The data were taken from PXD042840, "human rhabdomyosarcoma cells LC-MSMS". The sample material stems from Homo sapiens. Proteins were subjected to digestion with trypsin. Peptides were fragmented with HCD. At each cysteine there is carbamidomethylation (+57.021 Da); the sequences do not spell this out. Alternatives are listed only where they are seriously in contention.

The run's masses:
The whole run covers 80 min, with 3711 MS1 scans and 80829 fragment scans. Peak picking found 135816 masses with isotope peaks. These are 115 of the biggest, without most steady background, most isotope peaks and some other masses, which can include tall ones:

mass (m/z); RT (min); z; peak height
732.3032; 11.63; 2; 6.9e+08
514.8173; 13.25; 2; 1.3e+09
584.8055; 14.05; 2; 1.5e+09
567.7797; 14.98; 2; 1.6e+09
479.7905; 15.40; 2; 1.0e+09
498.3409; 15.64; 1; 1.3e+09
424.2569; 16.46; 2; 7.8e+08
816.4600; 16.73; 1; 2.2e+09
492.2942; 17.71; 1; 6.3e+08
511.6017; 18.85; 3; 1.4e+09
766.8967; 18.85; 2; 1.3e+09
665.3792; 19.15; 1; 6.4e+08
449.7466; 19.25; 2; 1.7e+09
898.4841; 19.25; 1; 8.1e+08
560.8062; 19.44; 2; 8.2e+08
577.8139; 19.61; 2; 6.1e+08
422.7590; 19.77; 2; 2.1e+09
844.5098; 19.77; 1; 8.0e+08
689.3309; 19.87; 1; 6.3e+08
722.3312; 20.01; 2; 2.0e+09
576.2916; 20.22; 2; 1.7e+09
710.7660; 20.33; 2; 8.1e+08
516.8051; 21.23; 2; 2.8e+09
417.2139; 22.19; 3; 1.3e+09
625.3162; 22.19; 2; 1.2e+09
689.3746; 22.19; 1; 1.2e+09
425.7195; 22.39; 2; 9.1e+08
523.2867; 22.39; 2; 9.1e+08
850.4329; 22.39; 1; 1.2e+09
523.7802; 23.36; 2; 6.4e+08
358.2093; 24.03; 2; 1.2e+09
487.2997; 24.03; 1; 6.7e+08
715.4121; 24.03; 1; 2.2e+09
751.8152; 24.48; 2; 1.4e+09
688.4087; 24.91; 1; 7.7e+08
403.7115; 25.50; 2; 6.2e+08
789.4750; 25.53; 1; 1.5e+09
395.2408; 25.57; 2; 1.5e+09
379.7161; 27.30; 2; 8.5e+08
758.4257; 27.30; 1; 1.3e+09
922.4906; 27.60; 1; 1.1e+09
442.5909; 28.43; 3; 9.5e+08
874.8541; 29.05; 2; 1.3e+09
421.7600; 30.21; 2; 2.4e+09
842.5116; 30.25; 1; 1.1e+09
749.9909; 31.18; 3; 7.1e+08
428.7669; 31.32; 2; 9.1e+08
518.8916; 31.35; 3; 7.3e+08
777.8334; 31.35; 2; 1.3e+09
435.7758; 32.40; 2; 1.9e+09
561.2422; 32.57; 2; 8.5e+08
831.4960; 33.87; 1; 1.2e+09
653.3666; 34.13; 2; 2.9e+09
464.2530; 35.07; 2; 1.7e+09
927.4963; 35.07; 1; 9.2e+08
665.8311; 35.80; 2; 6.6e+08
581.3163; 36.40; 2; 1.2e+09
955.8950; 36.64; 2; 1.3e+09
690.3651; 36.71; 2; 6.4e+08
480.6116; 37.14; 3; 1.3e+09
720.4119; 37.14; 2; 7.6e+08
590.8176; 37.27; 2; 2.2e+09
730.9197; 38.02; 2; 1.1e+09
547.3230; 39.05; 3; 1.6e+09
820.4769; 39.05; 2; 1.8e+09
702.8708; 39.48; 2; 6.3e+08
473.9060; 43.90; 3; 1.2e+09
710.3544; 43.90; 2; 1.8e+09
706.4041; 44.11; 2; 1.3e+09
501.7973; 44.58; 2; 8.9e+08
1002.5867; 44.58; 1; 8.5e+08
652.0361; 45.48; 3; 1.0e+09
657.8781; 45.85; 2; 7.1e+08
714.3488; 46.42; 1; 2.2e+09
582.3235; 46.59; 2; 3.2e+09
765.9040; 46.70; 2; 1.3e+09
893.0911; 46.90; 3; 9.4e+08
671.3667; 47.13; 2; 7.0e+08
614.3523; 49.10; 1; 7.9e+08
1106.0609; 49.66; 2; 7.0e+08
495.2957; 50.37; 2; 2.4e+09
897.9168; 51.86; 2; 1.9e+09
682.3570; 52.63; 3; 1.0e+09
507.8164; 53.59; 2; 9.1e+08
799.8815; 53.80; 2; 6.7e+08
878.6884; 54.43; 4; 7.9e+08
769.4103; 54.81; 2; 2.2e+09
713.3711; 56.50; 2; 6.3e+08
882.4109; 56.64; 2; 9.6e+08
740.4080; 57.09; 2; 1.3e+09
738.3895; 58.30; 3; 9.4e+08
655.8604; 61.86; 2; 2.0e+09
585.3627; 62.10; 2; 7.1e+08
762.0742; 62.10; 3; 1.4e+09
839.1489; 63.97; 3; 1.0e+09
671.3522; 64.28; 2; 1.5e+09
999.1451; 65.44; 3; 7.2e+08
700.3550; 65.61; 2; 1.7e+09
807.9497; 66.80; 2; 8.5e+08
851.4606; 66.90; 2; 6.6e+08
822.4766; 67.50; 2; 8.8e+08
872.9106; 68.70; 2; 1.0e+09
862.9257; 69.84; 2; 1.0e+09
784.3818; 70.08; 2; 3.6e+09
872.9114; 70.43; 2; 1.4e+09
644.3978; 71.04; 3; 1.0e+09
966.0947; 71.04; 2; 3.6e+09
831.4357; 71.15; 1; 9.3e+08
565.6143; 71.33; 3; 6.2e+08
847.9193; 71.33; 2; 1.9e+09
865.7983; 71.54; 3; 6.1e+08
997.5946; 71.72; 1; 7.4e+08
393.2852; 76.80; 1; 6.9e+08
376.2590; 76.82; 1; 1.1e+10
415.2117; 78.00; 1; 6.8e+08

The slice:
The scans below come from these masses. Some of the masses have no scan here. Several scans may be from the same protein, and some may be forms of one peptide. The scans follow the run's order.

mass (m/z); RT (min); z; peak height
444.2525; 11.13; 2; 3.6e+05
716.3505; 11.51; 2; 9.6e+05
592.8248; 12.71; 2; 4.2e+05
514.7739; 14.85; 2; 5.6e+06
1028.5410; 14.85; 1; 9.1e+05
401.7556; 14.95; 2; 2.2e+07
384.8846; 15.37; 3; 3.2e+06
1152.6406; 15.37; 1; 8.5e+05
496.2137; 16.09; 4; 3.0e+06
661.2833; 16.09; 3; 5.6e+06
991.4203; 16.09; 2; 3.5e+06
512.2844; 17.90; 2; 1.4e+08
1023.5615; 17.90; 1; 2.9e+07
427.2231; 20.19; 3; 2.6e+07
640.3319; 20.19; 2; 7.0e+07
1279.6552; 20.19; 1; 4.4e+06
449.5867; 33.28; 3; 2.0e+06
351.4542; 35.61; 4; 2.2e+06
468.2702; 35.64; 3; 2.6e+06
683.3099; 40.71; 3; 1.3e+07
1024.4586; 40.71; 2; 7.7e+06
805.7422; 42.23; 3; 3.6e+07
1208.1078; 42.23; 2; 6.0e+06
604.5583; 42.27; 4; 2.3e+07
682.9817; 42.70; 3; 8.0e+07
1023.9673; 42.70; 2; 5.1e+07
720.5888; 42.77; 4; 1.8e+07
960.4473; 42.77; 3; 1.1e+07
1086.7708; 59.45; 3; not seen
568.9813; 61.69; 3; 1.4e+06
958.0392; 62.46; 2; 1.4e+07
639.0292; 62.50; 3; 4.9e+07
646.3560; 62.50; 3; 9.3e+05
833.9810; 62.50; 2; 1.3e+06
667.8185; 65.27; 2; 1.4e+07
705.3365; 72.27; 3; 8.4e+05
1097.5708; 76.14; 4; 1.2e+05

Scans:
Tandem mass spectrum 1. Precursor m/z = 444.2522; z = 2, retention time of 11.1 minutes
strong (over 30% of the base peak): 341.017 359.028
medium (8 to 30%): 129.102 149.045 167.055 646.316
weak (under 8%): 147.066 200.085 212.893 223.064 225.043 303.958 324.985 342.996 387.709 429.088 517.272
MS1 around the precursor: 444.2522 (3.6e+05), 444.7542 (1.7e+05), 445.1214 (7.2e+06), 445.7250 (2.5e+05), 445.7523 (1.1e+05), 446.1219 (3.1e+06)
Candidate: LKESAPSR
P(correct): 0.90
Explained peaks:
| m/z | ion |
|---|---|
| 387.709 | y7(2+) |
| 517.272 | y5 |
| 646.316 | y6 |

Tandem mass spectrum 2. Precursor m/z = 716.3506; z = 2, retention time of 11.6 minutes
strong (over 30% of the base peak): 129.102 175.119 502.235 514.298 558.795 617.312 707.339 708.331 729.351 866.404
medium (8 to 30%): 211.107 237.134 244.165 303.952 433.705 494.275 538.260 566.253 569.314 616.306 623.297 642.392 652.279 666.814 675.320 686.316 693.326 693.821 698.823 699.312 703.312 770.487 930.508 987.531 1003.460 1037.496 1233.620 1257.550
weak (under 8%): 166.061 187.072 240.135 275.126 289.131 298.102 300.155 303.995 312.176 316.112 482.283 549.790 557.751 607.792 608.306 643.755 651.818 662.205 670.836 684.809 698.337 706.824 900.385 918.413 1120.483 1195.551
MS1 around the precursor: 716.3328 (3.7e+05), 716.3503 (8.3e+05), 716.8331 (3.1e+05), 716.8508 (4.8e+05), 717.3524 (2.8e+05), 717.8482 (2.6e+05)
Candidate: EADEGCKKPLER
P(correct): 0.99
Explained peaks:
| m/z | ion |
|---|---|
| 175.119 | y1 |
| 298.102 | b3-18 |
| 316.112 | b3 |
| 494.275 | y8(2+) |
| 514.298 | y4 |
| 549.790 | y9-18(2+) |
| 558.795 | y9(2+) |
| 607.792 | y10-17(2+) |
| 616.306 | y10(2+) |
| 642.392 | y5 |
| 651.818 | y11(2+) |
| 662.205 | b6 |
| 707.339 | prec-18(2+) |
| 770.487 | y6 |
| 900.385 | b8-18 |
| 918.413 | b8 |
| 930.508 | y7 |
| 987.531 | y8 |

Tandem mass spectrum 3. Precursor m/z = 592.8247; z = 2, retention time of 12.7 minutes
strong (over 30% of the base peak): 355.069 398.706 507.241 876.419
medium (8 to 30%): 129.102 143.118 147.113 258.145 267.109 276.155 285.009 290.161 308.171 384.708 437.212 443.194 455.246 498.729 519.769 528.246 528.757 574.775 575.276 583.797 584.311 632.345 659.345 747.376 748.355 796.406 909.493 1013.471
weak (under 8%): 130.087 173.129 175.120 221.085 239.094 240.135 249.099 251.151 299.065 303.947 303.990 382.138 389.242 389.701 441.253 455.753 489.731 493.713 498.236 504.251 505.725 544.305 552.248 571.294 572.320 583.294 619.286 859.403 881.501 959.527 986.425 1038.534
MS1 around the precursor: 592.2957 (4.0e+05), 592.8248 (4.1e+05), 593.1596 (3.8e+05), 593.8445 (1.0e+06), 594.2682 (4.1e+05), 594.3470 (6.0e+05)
Candidate: RSLTNSHLEK
P(correct): 0.99
Explained peaks:
| m/z | ion |
|---|---|
| 129.102 | y1-18 |
| 130.087 | y1-17 |
| 147.113 | y1 |
| 258.145 | y2-18 |
| 276.155 | y2 |
| 389.242 | y3 |
| 389.701 | b7-18(2+) |
| 398.706 | b7(2+) |
| 441.253 | b4-17 |
| 455.246 | b8(2+) |
| 519.769 | b9(2+) |
| 572.320 | b5 |
| 584.311 | prec-17(2+) |
| 659.345 | b6 |
| 796.406 | b7 |
| 881.501 | a8 |
| 909.493 | b8 |
| 1038.534 | b9 |

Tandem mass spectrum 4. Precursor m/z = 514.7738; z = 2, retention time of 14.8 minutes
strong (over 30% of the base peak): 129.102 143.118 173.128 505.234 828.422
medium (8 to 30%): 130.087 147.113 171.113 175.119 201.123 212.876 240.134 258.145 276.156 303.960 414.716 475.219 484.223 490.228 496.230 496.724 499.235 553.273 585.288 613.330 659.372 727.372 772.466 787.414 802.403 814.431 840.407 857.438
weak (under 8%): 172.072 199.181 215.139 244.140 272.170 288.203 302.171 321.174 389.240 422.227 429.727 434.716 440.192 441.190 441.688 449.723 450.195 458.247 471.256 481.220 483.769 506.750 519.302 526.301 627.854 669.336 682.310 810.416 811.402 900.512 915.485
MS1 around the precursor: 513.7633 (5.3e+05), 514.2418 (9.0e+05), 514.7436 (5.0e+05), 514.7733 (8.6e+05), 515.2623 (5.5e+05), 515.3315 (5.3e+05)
Against scan 3, the neutral mass is about 156.10 Da lighter. Shared peaks include that scan's y1, y2 and y3.
Candidate: SLTNSHLEK
P(correct): 0.99
Explained peaks:
| m/z | ion |
|---|---|
| 129.102 | y1-18 |
| 130.087 | y1-17 |
| 147.113 | y1 |
| 173.128 | a2 |
| 201.123 | b2 |
| 258.145 | y2-18 |
| 276.156 | y2 |
| 302.171 | b3 |
| 389.240 | y3 |
| 414.716 | y7(2+) |
| 440.192 | int TNSH |
| 471.256 | y8(2+) |
| 526.301 | y4 |
| 613.330 | y5 |
| 727.372 | y6 |
| 810.416 | y7-18 |
| 811.402 | y7-17 |
| 828.422 | y7 |

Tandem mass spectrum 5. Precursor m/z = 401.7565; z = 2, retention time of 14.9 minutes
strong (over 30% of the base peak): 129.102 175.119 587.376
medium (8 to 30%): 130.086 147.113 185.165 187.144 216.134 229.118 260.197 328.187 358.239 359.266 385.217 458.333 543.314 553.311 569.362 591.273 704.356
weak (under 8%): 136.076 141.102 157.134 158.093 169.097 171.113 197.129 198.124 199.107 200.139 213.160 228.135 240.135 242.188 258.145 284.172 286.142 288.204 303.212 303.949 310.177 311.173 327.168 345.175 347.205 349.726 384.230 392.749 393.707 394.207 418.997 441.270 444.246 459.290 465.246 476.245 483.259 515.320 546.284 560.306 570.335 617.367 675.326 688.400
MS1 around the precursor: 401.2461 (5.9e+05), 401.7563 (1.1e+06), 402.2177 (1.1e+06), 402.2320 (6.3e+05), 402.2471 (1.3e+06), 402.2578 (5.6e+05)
Candidate: KSVEVLK
P(correct): 0.75
Alternatives: KSEVVLK (confidence 0.15)
These differ by one swap of neighbours.
Explained peaks for the leading candidate:
| m/z | ion |
|---|---|
| 129.102 | y1-18 |
| 130.086 | y1-17 |
| 147.113 | y1 |
| 198.124 | b2-18 |
| 199.107 | b2-17 |
| 216.134 | b2 |
| 242.188 | y2-18 |
| 260.197 | y2 |
| 310.177 | int VEV-18 |
| 328.187 | int VEV |
| 359.266 | y3 |
| 392.749 | prec-18(2+) |
| 441.270 | int VEVL |
| 444.246 | b4 |
| 515.320 | a5 |
| 543.314 | b5 |
| 569.362 | y5-18 |
| 587.376 | y5 |

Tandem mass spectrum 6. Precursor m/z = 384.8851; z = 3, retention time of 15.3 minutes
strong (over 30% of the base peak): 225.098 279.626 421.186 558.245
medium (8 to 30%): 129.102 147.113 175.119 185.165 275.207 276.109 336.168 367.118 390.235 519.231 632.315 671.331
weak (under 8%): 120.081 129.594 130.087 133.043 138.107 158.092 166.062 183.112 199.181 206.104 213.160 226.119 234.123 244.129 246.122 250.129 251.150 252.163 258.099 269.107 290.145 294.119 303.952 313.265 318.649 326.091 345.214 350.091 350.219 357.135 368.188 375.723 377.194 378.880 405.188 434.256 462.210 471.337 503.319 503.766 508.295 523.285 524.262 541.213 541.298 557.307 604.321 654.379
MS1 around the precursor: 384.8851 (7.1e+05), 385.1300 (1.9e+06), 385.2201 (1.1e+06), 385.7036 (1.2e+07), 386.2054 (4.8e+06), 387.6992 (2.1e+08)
Candidate: EGVHGGLIN[Deamidated]KK
P(correct): 0.99
Explained peaks:
| m/z | ion |
|---|---|
| 129.102 | y1-18 |
| 129.594 | y2-17(2+) |
| 130.087 | y1-17 |
| 138.107 | y2(2+) |
| 147.113 | y1 |
| 252.163 | y4(2+) |
| 275.207 | y2 |
| 378.880 | prec-18(3+) |
| 390.235 | y3 |
| 405.188 | b4-18 |
| 434.256 | y8(2+) |
| 462.210 | b5-18 |
| 503.319 | y4 |
| 503.766 | b10(2+) |
| 519.231 | b6-18 |
| 632.315 | b7-18 |

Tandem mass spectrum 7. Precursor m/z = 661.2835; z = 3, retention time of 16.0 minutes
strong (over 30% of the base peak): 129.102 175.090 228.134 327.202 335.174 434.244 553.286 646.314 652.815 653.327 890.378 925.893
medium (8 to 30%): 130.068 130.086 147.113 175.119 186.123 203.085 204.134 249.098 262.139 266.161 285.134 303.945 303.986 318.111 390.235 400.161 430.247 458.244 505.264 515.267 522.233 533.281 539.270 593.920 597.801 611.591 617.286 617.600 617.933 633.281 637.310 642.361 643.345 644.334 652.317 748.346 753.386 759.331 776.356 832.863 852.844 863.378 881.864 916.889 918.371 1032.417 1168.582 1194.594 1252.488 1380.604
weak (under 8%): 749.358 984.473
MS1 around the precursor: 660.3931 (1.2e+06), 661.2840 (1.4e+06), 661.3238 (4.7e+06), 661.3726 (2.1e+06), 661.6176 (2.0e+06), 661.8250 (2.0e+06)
Candidate: MADFHKEEMDDQDKDK
P(correct): 0.99
Explained peaks:
| m/z | ion |
|---|---|
| 129.102 | y1-18 |
| 130.086 | y1-17 |
| 147.113 | y1 |
| 175.090 | a2 |
| 203.085 | b2 |
| 262.139 | y2 |
| 318.111 | b3 |
| 390.235 | y3 |
| 400.161 | int DFH |
| 505.264 | y4 |
| 593.920 | y14(3+) |
| 617.600 | y15(3+) |
| 617.933 | y15(3+) M+1 |
| 748.346 | y6 |
| 759.331 | y12(2+) |
| 832.863 | y13(2+) |
| 863.378 | y7 |
| 881.864 | y14-17(2+) |
| 890.378 | y14(2+) |
| 916.889 | y15-18(2+) |
| 918.371 | b15(2+) |
| 925.893 | y15(2+) |
| 1252.488 | y10 |
| 1380.604 | y11 |

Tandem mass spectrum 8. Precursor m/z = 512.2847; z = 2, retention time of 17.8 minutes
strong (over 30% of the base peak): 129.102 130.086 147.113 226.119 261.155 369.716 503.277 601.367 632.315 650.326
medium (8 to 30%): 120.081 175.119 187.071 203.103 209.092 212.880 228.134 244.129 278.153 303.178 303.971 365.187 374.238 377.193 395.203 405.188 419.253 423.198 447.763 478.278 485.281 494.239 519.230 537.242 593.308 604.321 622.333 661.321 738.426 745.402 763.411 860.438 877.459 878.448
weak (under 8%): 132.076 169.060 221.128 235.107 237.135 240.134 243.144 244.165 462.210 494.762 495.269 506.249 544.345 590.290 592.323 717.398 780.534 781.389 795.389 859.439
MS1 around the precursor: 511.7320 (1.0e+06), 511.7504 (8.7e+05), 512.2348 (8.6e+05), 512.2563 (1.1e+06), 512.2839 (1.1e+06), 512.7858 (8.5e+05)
Against scan 6, this peptide measures about 129.08 Da lighter. Recurring here: that scan's y1. Moved by the same mass, divided by the ion's charge: that scan's y3 to 261.155 (y2 here), y4 to 374.238 (y3 here), y8(2+) to 369.716 (y7(2+) here).
Candidate: EGVHGGLINK
P(correct): 0.99
Explained peaks:
| m/z | ion |
|---|---|
| 129.102 | y1-18 |
| 130.086 | y1-17 |
| 147.113 | y1 |
| 169.060 | b2-18 |
| 187.071 | b2 |
| 228.134 | int IN |
| 237.135 | int VH |
| 243.144 | y2-18 |
| 244.129 | y2-17 |
| 261.155 | y2 |
| 369.716 | y7(2+) |
| 374.238 | y3 |
| 395.203 | a4 |
| 405.188 | b4-18 |
| 419.253 | y8(2+) |
| 423.198 | b4 |
| 447.763 | y9(2+) |
| 462.210 | b5-18 |
| 503.277 | prec-18(2+) |
| 519.230 | b6-18 |
| 537.242 | b6 |
| 544.345 | y5 |
| 601.367 | y6 |
| 622.333 | a7 |
| 632.315 | b7-18 |
| 650.326 | b7 |
| 738.426 | y7 |
| 745.402 | b8-18 |
| 763.411 | b8 |
| 859.439 | b9-18 |
| 877.459 | b9 |

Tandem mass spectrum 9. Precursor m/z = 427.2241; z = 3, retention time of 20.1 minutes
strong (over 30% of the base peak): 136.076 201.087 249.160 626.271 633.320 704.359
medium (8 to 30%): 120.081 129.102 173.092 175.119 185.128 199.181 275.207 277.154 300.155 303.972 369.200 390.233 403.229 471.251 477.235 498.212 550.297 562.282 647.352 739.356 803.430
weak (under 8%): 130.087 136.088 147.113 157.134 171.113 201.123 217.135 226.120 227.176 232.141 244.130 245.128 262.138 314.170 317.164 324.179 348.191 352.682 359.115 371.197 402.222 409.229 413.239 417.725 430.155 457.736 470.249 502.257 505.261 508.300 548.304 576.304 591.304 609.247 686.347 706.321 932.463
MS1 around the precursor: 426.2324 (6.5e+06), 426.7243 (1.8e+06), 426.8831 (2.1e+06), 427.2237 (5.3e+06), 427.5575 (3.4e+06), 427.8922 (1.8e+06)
Candidate: YLAEVAAGDDKK
P(correct): 0.99
Explained peaks:
| m/z | ion |
|---|---|
| 129.102 | y1-18 |
| 130.087 | y1-17 |
| 136.076 | immonium Y |
| 147.113 | y1 |
| 157.134 | int LA-28 |
| 171.113 | int VA |
| 173.092 | int AE-28 |
| 185.128 | int LA |
| 201.087 | int AE |
| 244.130 | y4-18(2+) |
| 249.160 | a2 |
| 275.207 | y2 |
| 277.154 | b2 |
| 300.155 | int AEV |
| 314.170 | int LAE |
| 317.164 | y6(2+) |
| 348.191 | b3 |
| 352.682 | y7(2+) |
| 390.233 | y3 |
| 402.222 | y8(2+) |
| 413.239 | int LAEV |
| 457.736 | y9-18(2+) |
| 477.235 | b4 |
| 502.257 | y10(2+) |
| 505.261 | y4 |
| 548.304 | a5 |
| 562.282 | y5 |
| 576.304 | b5 |
| 633.320 | y6 |
| 686.347 | y7-18 |
| 704.359 | y7 |
| 803.430 | y8 |
| 932.463 | y9 |

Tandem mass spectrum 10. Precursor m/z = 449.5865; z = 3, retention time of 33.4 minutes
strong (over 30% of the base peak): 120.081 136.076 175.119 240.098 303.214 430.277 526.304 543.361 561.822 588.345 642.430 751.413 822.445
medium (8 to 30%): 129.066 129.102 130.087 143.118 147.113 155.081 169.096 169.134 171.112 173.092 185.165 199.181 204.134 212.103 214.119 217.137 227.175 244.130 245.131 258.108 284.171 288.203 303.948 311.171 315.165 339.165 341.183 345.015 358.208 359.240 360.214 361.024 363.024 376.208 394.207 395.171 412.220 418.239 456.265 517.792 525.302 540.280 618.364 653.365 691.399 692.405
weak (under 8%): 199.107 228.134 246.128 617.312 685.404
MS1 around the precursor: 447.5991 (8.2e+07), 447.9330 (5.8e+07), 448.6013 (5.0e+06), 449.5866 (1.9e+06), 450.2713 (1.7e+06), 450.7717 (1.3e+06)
Candidate: PTAAAIAYGLDKR
P(correct): 0.99
Explained peaks:
| m/z | ion |
|---|---|
| 136.076 | immonium Y |
| 171.112 | a2 |
| 175.119 | y1 |
| 199.107 | b2 |
| 214.119 | int AAA |
| 244.130 | int TAA |
| 303.214 | y2 |
| 315.165 | int TAAA |
| 341.183 | b4 |
| 376.208 | y6(2+) |
| 394.207 | b5-18 |
| 412.220 | b5 |
| 418.239 | y3 |
| 525.302 | b6 |
| 588.345 | y5 |
| 751.413 | y6 |
| 822.445 | y7 |

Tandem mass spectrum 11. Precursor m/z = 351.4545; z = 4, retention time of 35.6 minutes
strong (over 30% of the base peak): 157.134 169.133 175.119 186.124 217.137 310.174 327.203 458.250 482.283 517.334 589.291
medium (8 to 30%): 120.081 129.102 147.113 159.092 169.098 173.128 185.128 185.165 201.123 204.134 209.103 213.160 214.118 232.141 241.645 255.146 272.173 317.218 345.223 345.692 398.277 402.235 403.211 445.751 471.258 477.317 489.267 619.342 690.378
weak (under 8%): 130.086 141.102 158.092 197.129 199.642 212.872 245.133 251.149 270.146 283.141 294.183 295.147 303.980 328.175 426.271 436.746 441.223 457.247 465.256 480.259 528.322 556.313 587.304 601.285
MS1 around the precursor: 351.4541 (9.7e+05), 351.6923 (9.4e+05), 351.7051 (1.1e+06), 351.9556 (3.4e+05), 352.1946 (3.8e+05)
Candidate: IVNVSSLAHHLGR
P(correct): 0.99
Explained peaks:
| m/z | ion |
|---|---|
| 158.092 | y1-17 |
| 175.119 | y1 |
| 185.165 | a2 |
| 213.160 | b2 |
| 232.141 | y2 |
| 241.645 | y4(2+) |
| 310.174 | y5(2+) |
| 327.203 | b3 |
| 345.223 | y3 |
| 345.692 | y6(2+) |
| 398.277 | a4 |
| 402.235 | y7(2+) |
| 426.271 | b4 |
| 436.746 | y8-18(2+) |
| 445.751 | y8(2+) |
| 465.256 | y4-17 |
| 480.259 | y9-18(2+) |
| 482.283 | y4 |
| 489.267 | y9(2+) |
| 587.304 | y11-17(2+) |
| 619.342 | y5 |
| 690.378 | y6 |

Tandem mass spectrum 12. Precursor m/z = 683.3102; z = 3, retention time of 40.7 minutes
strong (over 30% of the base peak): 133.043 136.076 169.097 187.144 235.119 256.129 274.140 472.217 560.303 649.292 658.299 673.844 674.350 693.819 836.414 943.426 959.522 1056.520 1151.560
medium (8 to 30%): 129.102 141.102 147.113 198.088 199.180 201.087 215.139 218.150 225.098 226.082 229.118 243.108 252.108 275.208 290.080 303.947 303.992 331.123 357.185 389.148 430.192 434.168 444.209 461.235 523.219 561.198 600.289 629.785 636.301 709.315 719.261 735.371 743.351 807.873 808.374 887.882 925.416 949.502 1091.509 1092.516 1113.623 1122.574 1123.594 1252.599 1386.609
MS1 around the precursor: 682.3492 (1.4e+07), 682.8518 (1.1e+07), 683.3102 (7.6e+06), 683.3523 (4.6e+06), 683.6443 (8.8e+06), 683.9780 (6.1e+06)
Candidate: HPHDIIDDIN[Deamidated]SGAVECPAS
P(correct): 0.95
Explained peaks:
| m/z | ion |
|---|---|
| 133.043 | immonium C(cam) |
| 235.119 | b2 |
| 256.129 | y3-18 |
| 274.140 | y3 |
| 331.123 | int N[Deamidated]SGA |
| 357.185 | b6(2+) |
| 389.148 | int VEC |
| 434.168 | y4 |
| 472.217 | b8(2+) |
| 600.289 | b5 |
| 629.785 | b11(2+) |
| 649.292 | b12-18(2+) |
| 658.299 | b12(2+) |
| 693.819 | b13(2+) |
| 743.351 | b14(2+) |
| 807.873 | b15(2+) |
| 808.374 | b15(2+) M+1 |
| 887.882 | b16(2+) |
| 925.416 | b8-18 |
| 943.426 | b8 |
| 1056.520 | b9 |

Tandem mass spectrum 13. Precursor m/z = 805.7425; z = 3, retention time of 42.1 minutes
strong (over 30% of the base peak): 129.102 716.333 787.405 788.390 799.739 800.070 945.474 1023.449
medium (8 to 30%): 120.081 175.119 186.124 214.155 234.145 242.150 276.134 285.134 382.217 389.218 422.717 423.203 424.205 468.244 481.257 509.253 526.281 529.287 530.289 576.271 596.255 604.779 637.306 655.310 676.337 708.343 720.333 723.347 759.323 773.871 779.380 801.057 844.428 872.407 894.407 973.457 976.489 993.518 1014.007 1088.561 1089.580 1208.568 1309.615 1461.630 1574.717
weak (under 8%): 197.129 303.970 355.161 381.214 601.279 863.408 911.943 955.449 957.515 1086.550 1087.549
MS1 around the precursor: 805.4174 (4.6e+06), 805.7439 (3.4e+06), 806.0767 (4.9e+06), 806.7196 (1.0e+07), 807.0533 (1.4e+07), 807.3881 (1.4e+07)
Candidate: QLFHPEQLITGKEDAANNYAR
P(correct): 0.99
Explained peaks:
| m/z | ion |
|---|---|
| 120.081 | immonium F |
| 175.119 | y1 |
| 186.124 | int GK |
| 214.155 | a2 |
| 242.150 | b2 |
| 285.134 | int FH |
| 355.161 | int PEQ |
| 389.218 | b3 |
| 468.244 | int PEQL |
| 509.253 | b4-17 |
| 526.281 | b4 |
| 576.271 | y10(2+) |
| 637.306 | y5 |
| 655.310 | y12(2+) |
| 676.337 | y18(3+) |
| 708.343 | y6 |
| 779.380 | y7 |
| 799.739 | prec-18(3+) |
| 800.070 | prec-17(3+) |
| 863.408 | b7-17 |
| 894.407 | y8 |
| 945.474 | y17(2+) |
| 976.489 | b8-17 |
| 993.518 | b8 |
| 1014.007 | y18(2+) |
| 1023.449 | y9 |
| 1089.580 | b9-17 |
| 1208.568 | y11 |
| 1309.615 | y12 |
Probable second peptide in the scan: ICANHYITPMMELKPNAGSDR (3+, m/z 806.72): y7 716.333, b6 759.323, y8 844.428, b7 872.407, y9 957.515, b8 973.457, y10 1086.550, b12 1461.630, b13 1574.717

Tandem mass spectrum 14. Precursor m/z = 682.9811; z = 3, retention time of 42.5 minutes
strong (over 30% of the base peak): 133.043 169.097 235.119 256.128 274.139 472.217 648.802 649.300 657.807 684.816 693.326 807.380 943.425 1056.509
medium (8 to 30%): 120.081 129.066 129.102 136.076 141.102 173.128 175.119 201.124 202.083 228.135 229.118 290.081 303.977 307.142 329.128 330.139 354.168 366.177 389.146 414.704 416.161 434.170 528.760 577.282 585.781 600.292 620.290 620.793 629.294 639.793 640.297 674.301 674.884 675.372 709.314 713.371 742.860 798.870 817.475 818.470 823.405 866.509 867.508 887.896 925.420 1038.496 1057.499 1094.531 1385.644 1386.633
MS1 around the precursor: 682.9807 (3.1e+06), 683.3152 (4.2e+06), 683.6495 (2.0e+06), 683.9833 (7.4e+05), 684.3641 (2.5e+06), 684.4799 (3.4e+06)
Against scan 12, this peptide measures about 0.99 Da lighter. The peaks in common include scan 12's b2, b5, b8, b8(2+), b9, y3 and y4. Shifted by that mass, divided by the ion's charge: scan 12's b11(2+) to 629.294, b12(2+) to 657.807, b13(2+) to 693.326, b14(2+) to 742.860, b15(2+) to 807.380.
Candidate: HPHDIIDDINSGAVECPAS
P(correct): 0.99
Explained peaks:
| m/z | ion |
|---|---|
| 129.066 | int GA |
| 133.043 | immonium C(cam) |
| 141.102 | int PA-28 |
| 169.097 | int PA |
| 201.124 | int DI-28 |
| 202.083 | int NS |
| 228.135 | int IN |
| 229.118 | int DI |
| 235.119 | b2 |
| 256.128 | y3-18 |
| 274.139 | y3 |
| 290.081 | int EC |
| 329.128 | int CPA |
| 330.139 | int NSGA |
| 354.168 | b3-18 |
| 366.177 | int HDI |
| 389.146 | int VEC |
| 414.704 | b7(2+) |
| 416.161 | y4-18 |
| 434.170 | y4 |
| 472.217 | b8(2+) |
| 528.760 | b9(2+) |
| 585.781 | b10(2+) |
| 600.292 | b5 |
| 620.290 | b11-18(2+) |
| 620.793 | b11-18(2+) M+1 |
| 629.294 | b11(2+) |
| 648.802 | b12-18(2+) |
| 649.300 | b12-17(2+) |
| 657.807 | b12(2+) |
| 684.816 | b13-17(2+) |
| 693.326 | b13(2+) |
| 713.371 | b6 |
| 742.860 | b14(2+) |
| 798.870 | b15-17(2+) |
| 807.380 | b15(2+) |
| 925.420 | b8-18 |
| 943.425 | b8 |
| 1038.496 | b9-18 |
| 1056.509 | b9 |
| 1385.644 | b13 |

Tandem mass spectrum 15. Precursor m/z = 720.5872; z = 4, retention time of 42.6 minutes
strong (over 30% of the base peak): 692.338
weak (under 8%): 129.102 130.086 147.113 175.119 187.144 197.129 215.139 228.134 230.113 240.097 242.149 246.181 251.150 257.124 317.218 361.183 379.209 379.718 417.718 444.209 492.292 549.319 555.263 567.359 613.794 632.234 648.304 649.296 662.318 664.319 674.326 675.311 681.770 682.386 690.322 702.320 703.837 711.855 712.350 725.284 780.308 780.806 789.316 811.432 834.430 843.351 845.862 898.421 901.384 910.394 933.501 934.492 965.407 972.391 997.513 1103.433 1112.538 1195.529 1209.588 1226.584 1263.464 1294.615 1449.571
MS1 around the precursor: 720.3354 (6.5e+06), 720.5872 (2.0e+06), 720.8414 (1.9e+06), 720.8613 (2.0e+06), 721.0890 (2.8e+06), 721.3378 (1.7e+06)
Candidate: IHQIGPGMVQQIQSVCMECQGHGER
P(correct): 0.99
Explained peaks:
| m/z | ion |
|---|---|
| 175.119 | y1 |
| 251.150 | b2 |
| 361.183 | y3 |
| 379.209 | b3 |
| 417.718 | b8(2+) |
| 492.292 | b4 |
| 549.319 | b5 |
| 555.263 | y5 |
| 632.234 | y10(2+) |
| 681.770 | y11(2+) |
| 725.284 | y12(2+) |
| 780.308 | y13-18(2+) |
| 780.806 | y13-17(2+) |
| 789.316 | y13(2+) |
| 834.430 | b8 |
| 843.351 | y7 |
| 845.862 | y14(2+) |
| 933.501 | b9 |
| 965.407 | y16-17(2+) |
| 972.391 | y8 |
| 1103.433 | y9 |
| 1263.464 | y10 |
| 1449.571 | y12 |

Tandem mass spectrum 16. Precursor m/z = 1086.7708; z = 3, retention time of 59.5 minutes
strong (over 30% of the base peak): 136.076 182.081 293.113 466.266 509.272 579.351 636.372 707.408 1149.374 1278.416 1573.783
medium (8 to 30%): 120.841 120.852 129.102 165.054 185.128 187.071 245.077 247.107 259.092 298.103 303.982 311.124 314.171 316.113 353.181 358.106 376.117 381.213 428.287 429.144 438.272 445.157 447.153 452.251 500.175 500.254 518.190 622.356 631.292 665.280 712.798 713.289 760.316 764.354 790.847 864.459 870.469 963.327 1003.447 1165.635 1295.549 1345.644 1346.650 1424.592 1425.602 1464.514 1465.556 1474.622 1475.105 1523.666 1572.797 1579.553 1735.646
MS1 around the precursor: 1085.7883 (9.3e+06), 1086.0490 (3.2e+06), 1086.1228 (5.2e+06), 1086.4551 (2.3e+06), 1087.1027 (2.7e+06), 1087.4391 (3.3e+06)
Candidate: EDMAALEKDYEEVGVDSVEGEGEEEGEEY and a sodium ion in place of a proton (+21.982 Da), position not fixed by the fragments
P(correct): 0.90
Explained peaks:
| m/z | ion |
|---|---|
| 136.076 | immonium Y |
| 182.081 | y1 |
| 245.077 | b2 |
| 293.113 | y2-18 |
| 298.103 | int GEE-18 |
| 311.124 | y2 |
| 314.171 | int ALE |
| 316.113 | int GEE |
| 358.106 | b3-18 |
| 376.117 | b3 |
| 429.144 | b4-18 |
| 445.157 | int GEEE |
| 447.153 | b4 |
| 500.175 | b5-18 |
| 518.190 | b5 |
| 712.798 | b12(2+) |
| 760.316 | b7 |
| 790.847 | b14(2+) |
| 1003.447 | b9 |
| 1149.374 | y10 |
| 1278.416 | y11 |
| 1295.549 | b11 |
| 1424.592 | b12 |
| 1425.602 | b12 M+1 |
| 1464.514 | y13 |
| 1523.666 | b13 |
| 1579.553 | y14 |
| 1735.646 | y16 |

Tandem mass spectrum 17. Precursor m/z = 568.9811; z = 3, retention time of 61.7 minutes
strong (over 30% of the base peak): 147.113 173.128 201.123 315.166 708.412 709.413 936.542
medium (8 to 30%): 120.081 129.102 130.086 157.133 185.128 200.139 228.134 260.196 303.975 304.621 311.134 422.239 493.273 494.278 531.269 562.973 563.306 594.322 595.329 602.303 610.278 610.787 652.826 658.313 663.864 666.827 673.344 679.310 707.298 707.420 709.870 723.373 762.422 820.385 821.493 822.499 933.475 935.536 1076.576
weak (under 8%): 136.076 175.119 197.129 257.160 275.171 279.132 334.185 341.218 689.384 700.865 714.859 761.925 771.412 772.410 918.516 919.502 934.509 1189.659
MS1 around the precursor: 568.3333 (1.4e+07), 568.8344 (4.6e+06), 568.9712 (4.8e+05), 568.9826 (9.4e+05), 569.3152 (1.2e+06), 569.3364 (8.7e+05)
Candidate: QAQIEVVPSASALIIK and a calcium ion in place of two protons (+37.947 Da), position not fixed by the fragments
P(correct): 0.40
Alternatives: DPRAVLASRM[Oxidation]VAFAGK (confidence 0.25)
The fragments do not clearly separate these candidates.
Explained peaks for the leading candidate:
| m/z | ion |
|---|---|
| 129.102 | y1-18 |
| 130.086 | y1-17 |
| 147.113 | y1 |
| 260.196 | y2 |
| 311.134 | b3-17 |
| 562.973 | prec-18(3+) |
| 563.306 | prec-17(3+) |
| 679.310 | a6 |
| 689.384 | y13(2+) |
| 707.298 | b6 |

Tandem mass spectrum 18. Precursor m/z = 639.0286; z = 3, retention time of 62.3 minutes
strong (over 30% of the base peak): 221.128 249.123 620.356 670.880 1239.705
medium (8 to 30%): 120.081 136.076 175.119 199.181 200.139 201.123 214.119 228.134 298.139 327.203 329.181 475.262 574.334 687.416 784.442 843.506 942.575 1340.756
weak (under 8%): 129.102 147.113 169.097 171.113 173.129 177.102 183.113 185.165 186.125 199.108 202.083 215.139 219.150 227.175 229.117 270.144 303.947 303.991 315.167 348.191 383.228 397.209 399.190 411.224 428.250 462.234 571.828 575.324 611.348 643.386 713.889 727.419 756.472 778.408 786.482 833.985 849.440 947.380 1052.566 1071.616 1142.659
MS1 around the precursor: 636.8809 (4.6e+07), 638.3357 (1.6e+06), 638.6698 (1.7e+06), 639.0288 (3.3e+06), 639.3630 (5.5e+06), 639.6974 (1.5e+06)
Candidate: TFVNITPAEVGVLVGKDR
P(correct): 0.99
Explained peaks:
| m/z | ion |
|---|---|
| 120.081 | immonium F |
| 169.097 | int PA |
| 171.113 | int TP-28 |
| 175.119 | y1 |
| 186.125 | int GK |
| 199.108 | int TP |
| 200.139 | int NI-28 |
| 201.123 | int EV-28 |
| 214.119 | int VN |
| 215.139 | int IT |
| 221.128 | a2 |
| 228.134 | int NI |
| 229.117 | int EV |
| 249.123 | b2 |
| 270.144 | int TPA |
| 298.139 | int PAE |
| 327.203 | int VNI |
| 329.181 | int NIT |
| 348.191 | b3 |
| 383.228 | int ITPA |
| 397.209 | int PAEV |
| 399.190 | int TPAE |
| 428.250 | int VNIT |
| 462.234 | b4 |
| 475.262 | y4 |
| 571.828 | y11(2+) |
| 574.334 | y5 |
| 575.324 | b5 |
| 611.348 | y12-18(2+) |
| 620.356 | y12(2+) |
| 670.880 | y13(2+) |
| 687.416 | y6 |
| 727.419 | y14(2+) |
| 784.442 | y15(2+) |
| 786.482 | y7 |
| 833.985 | y16(2+) |
| 843.506 | y8 |
| 942.575 | y9 |
| 1071.616 | y10 |
| 1142.659 | y11 |
| 1239.705 | y12 |
| 1340.756 | y13 |

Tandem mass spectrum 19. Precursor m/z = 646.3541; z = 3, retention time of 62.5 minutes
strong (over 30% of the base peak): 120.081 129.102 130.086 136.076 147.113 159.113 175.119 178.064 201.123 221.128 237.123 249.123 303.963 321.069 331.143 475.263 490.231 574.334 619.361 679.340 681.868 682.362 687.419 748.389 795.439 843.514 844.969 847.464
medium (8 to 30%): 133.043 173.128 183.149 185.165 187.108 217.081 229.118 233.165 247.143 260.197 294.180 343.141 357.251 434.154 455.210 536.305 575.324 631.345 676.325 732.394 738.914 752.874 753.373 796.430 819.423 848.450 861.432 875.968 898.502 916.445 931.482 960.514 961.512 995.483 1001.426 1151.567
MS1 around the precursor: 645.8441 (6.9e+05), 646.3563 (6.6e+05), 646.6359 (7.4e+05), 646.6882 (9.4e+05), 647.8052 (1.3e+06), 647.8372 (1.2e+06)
Relative to scan 18, this peptide measures about 21.98 Da heavier. The peaks in common include that scan's b2, b5, y1, y4, y5, y6 and y8. Shifted by that mass, divided by the ion's charge: that scan's y12(2+) to 631.345, y13(2+) to 681.868, y15(2+) to 795.439, y16(2+) to 844.969.
Candidate: TFVNITPAEVGVLVGKDR, carrying a sodium ion in place of a proton (+21.982 Da) at an undetermined site
P(correct): 0.90
Explained peaks:
| m/z | ion |
|---|---|
| 120.081 | immonium F |
| 175.119 | y1 |
| 221.128 | a2 |
| 249.123 | b2 |
| 475.263 | y4 |
| 574.334 | y5 |
| 575.324 | b5 |
| 631.345 | y12(2+) |
| 681.868 | y13(2+) |
| 687.419 | y6 |
| 795.439 | y15(2+) |
| 843.514 | y8 |
| 844.969 | y16(2+) |
| 995.483 | b9 |
| 1151.567 | b11 |

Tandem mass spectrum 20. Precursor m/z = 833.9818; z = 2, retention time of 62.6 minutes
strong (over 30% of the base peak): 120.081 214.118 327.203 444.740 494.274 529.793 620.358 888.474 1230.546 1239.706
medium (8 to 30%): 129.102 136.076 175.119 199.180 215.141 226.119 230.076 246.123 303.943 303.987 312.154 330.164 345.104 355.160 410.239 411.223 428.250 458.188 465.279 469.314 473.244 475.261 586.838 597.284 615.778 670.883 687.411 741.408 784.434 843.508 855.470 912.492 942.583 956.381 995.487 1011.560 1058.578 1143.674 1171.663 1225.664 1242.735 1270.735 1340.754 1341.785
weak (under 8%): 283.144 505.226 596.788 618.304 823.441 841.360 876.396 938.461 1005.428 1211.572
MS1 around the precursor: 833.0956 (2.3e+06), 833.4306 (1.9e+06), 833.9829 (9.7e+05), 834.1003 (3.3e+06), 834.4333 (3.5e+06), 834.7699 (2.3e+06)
Relative to scan 18, this peptide measures about 248.11 Da lighter. The two peak together, so the shorter may have broken off the longer in the ion source. Shared peaks include scan 18's y6, y8, y9, y12, y12(2+), y13, y13(2+) and y15(2+). Moved by the same mass: that scan's b4 to 214.118 (b2 here), b5 to 327.203 (b3 here).
Candidate: VNITPAEVGVLVGKDR
P(correct): 0.99
Explained peaks:
| m/z | ion |
|---|---|
| 175.119 | y1 |
| 214.118 | b2 |
| 327.203 | b3 |
| 410.239 | b4-18 |
| 411.223 | b4-17 |
| 428.250 | b4 |
| 475.261 | y4 |
| 620.358 | y12(2+) |
| 670.883 | y13(2+) |
| 687.411 | y6 |
| 784.434 | y15(2+) |
| 843.508 | y8 |
| 942.583 | y9 |
| 1239.706 | y12 |
| 1340.754 | y13 |

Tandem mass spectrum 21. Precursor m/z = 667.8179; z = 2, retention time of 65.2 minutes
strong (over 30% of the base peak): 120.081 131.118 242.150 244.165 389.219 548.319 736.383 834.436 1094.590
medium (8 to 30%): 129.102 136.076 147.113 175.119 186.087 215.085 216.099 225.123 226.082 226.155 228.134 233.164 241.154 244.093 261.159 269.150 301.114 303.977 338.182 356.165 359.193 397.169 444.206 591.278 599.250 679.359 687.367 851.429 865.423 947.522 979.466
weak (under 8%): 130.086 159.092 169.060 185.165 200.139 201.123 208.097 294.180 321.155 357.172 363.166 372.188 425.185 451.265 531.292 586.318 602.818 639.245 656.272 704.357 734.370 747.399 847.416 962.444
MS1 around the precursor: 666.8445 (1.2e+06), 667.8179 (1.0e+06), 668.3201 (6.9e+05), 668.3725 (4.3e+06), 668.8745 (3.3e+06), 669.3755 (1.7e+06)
Candidate: no reliable match

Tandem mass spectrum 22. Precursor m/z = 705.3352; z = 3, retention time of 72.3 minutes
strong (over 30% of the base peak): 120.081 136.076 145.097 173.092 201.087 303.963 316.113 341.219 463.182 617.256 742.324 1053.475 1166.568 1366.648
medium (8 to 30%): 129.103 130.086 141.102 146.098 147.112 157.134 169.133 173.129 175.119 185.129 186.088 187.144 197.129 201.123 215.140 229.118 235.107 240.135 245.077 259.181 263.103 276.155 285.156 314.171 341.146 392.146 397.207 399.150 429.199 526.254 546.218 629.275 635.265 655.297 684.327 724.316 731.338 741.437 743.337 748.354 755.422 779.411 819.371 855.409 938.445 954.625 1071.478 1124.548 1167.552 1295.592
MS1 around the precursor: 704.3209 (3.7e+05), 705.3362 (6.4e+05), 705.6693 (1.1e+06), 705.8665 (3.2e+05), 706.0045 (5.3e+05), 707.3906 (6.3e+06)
Candidate: TAFDEAIAELDT[Dehydrated]LSEESYK
P(correct): 0.85
Explained peaks:
| m/z | ion |
|---|---|
| 120.081 | immonium F |
| 129.103 | y1-18 |
| 130.086 | y1-17 |
| 136.076 | immonium Y |
| 145.097 | a2 |
| 147.112 | y1 |
| 157.134 | int AI-28 |
| 169.133 | int T[Dehydrated]L-28 |
| 173.092 | b2 |
| 173.129 | int LS-28 |
| 185.129 | int AI |
| 197.129 | int T[Dehydrated]L |
| 201.087 | int EA |
| 201.123 | int LS |
| 229.118 | int LD |
| 235.107 | int FD-28 |
| 245.077 | int DE |
| 263.103 | int FD |
| 314.171 | int EAI |
| 316.113 | int DEA |
| 392.146 | int FDE |
| 397.207 | y3 |
| 429.199 | int DEAI |
| 463.182 | int AFDE |
| 526.254 | y4 |
| 546.218 | b5-18 |
| 617.256 | b6-18 |
| 635.265 | b6 |
| 655.297 | y5 |
| 724.316 | y6-18 |
| 742.324 | y6 |
| 748.354 | b7 |
| 855.409 | y7 |
| 938.445 | y8 |
| 1053.475 | y9 |
| 1166.568 | y10 |
| 1295.592 | y11 |
| 1366.648 | y12 |

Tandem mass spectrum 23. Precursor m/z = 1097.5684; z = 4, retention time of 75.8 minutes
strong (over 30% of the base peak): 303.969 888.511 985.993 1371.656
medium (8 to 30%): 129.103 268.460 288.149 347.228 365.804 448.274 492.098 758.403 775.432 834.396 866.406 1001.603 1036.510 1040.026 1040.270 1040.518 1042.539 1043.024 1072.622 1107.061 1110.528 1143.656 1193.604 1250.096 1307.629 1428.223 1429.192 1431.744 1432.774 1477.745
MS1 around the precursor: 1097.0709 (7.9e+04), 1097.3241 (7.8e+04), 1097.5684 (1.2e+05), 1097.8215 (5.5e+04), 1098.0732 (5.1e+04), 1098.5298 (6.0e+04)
Candidate: none found

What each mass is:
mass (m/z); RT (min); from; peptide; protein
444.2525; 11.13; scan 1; LKESAPSR; RDH11
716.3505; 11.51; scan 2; EADEGCKKPLER; RPRD1B
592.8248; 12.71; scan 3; RSLTNSHLEK; SLC38A1
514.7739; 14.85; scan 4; SLTNSHLEK; SLC38A1
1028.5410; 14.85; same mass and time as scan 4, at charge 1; SLTNSHLEK; SLC38A1
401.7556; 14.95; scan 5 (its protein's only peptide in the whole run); KSVEVLK (uncertain); IL9, if the peptide is right (rests on one peptide)
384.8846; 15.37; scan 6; EGVHGGLIN[Deamidated]KK; PFN1
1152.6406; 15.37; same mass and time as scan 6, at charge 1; EGVHGGLIN[Deamidated]KK; PFN1
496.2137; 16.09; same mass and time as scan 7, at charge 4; MADFHKEEMDDQDKDK; THRAP3
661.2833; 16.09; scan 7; MADFHKEEMDDQDKDK; THRAP3
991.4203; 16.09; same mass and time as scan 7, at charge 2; MADFHKEEMDDQDKDK; THRAP3
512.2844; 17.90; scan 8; EGVHGGLINK; PFN1
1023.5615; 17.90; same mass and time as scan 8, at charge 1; EGVHGGLINK; PFN1
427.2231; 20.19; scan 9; YLAEVAAGDDKK; YWHAZ
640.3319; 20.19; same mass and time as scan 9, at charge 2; YLAEVAAGDDKK; YWHAZ
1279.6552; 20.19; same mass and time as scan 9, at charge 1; YLAEVAAGDDKK; YWHAZ
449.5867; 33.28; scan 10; PTAAAIAYGLDKR; HSPA5
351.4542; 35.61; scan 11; IVNVSSLAHHLGR; RDH11
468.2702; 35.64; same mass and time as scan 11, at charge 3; IVNVSSLAHHLGR; RDH11
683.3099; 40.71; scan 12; HPHDIIDDIN[Deamidated]SGAVECPAS; RPL12
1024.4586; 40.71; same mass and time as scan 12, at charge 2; HPHDIIDDIN[Deamidated]SGAVECPAS; RPL12
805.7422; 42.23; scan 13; QLFHPEQLITGKEDAANNYAR; TUBA1B (or a close relative)
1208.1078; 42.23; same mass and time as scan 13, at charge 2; QLFHPEQLITGKEDAANNYAR; TUBA1B (or a close relative)
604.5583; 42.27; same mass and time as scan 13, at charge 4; QLFHPEQLITGKEDAANNYAR; TUBA1B (or a close relative)
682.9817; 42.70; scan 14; HPHDIIDDINSGAVECPAS; RPL12
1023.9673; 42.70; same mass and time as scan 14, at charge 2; HPHDIIDDINSGAVECPAS; RPL12
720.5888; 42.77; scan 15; IHQIGPGMVQQIQSVCMECQGHGER; DNAJA1
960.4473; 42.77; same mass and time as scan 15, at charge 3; IHQIGPGMVQQIQSVCMECQGHGER; DNAJA1
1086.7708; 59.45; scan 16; EDMAALEKDYEEVGVDSVEGEGEEEGEEY plus a sodium ion in place of a proton (+21.982 Da), site not determined; TUBA1B (or a close relative)
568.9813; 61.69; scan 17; QAQIEVVPSASALIIK plus a calcium ion in place of two protons (+37.947 Da), site not determined (only a guess); RPL12, if the peptide is right
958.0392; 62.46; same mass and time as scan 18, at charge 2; TFVNITPAEVGVLVGKDR; PFN1
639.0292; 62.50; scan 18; TFVNITPAEVGVLVGKDR; PFN1
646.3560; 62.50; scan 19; TFVNITPAEVGVLVGKDR plus a sodium ion in place of a proton (+21.982 Da), site not determined; PFN1
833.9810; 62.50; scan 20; VNITPAEVGVLVGKDR; PFN1
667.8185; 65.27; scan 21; no label; -
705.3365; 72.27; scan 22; TAFDEAIAELDT[Dehydrated]LSEESYK; YWHAZ
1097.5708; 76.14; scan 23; no label; -

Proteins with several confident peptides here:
- Scans 1 and 11: 2 peptides of Retinol dehydrogenase 11 (RDH11, Q8TC12). These scans cover residues 164-184 of its 318 residues.
- Scans 3 and 4: 2 peptides of Sodium-coupled neutral amino acid symporter 1 (SLC38A1, Q9H2H9). These scans cover residues 51-60 of its 487 residues.
- Scans 6, 8, 18, 19 and 20: 4 peptides of Profilin-1 (PFN1, P07737). These scans cover residues 39-56 and 117-127 of its 140 residues.
- Scans 9 and 22: 2 peptides of 14-3-3 protein zeta/delta (YWHAZ, P63104). These scans cover residues 128-139 and 194-212 of its 245 residues.
- Scans 13 and 16: 2 peptides of Tubulin alpha-1B chain (TUBA1B, P68363). These scans cover residues 85-105 and 423-451 of its 451 residues. Each could also come from a close relative.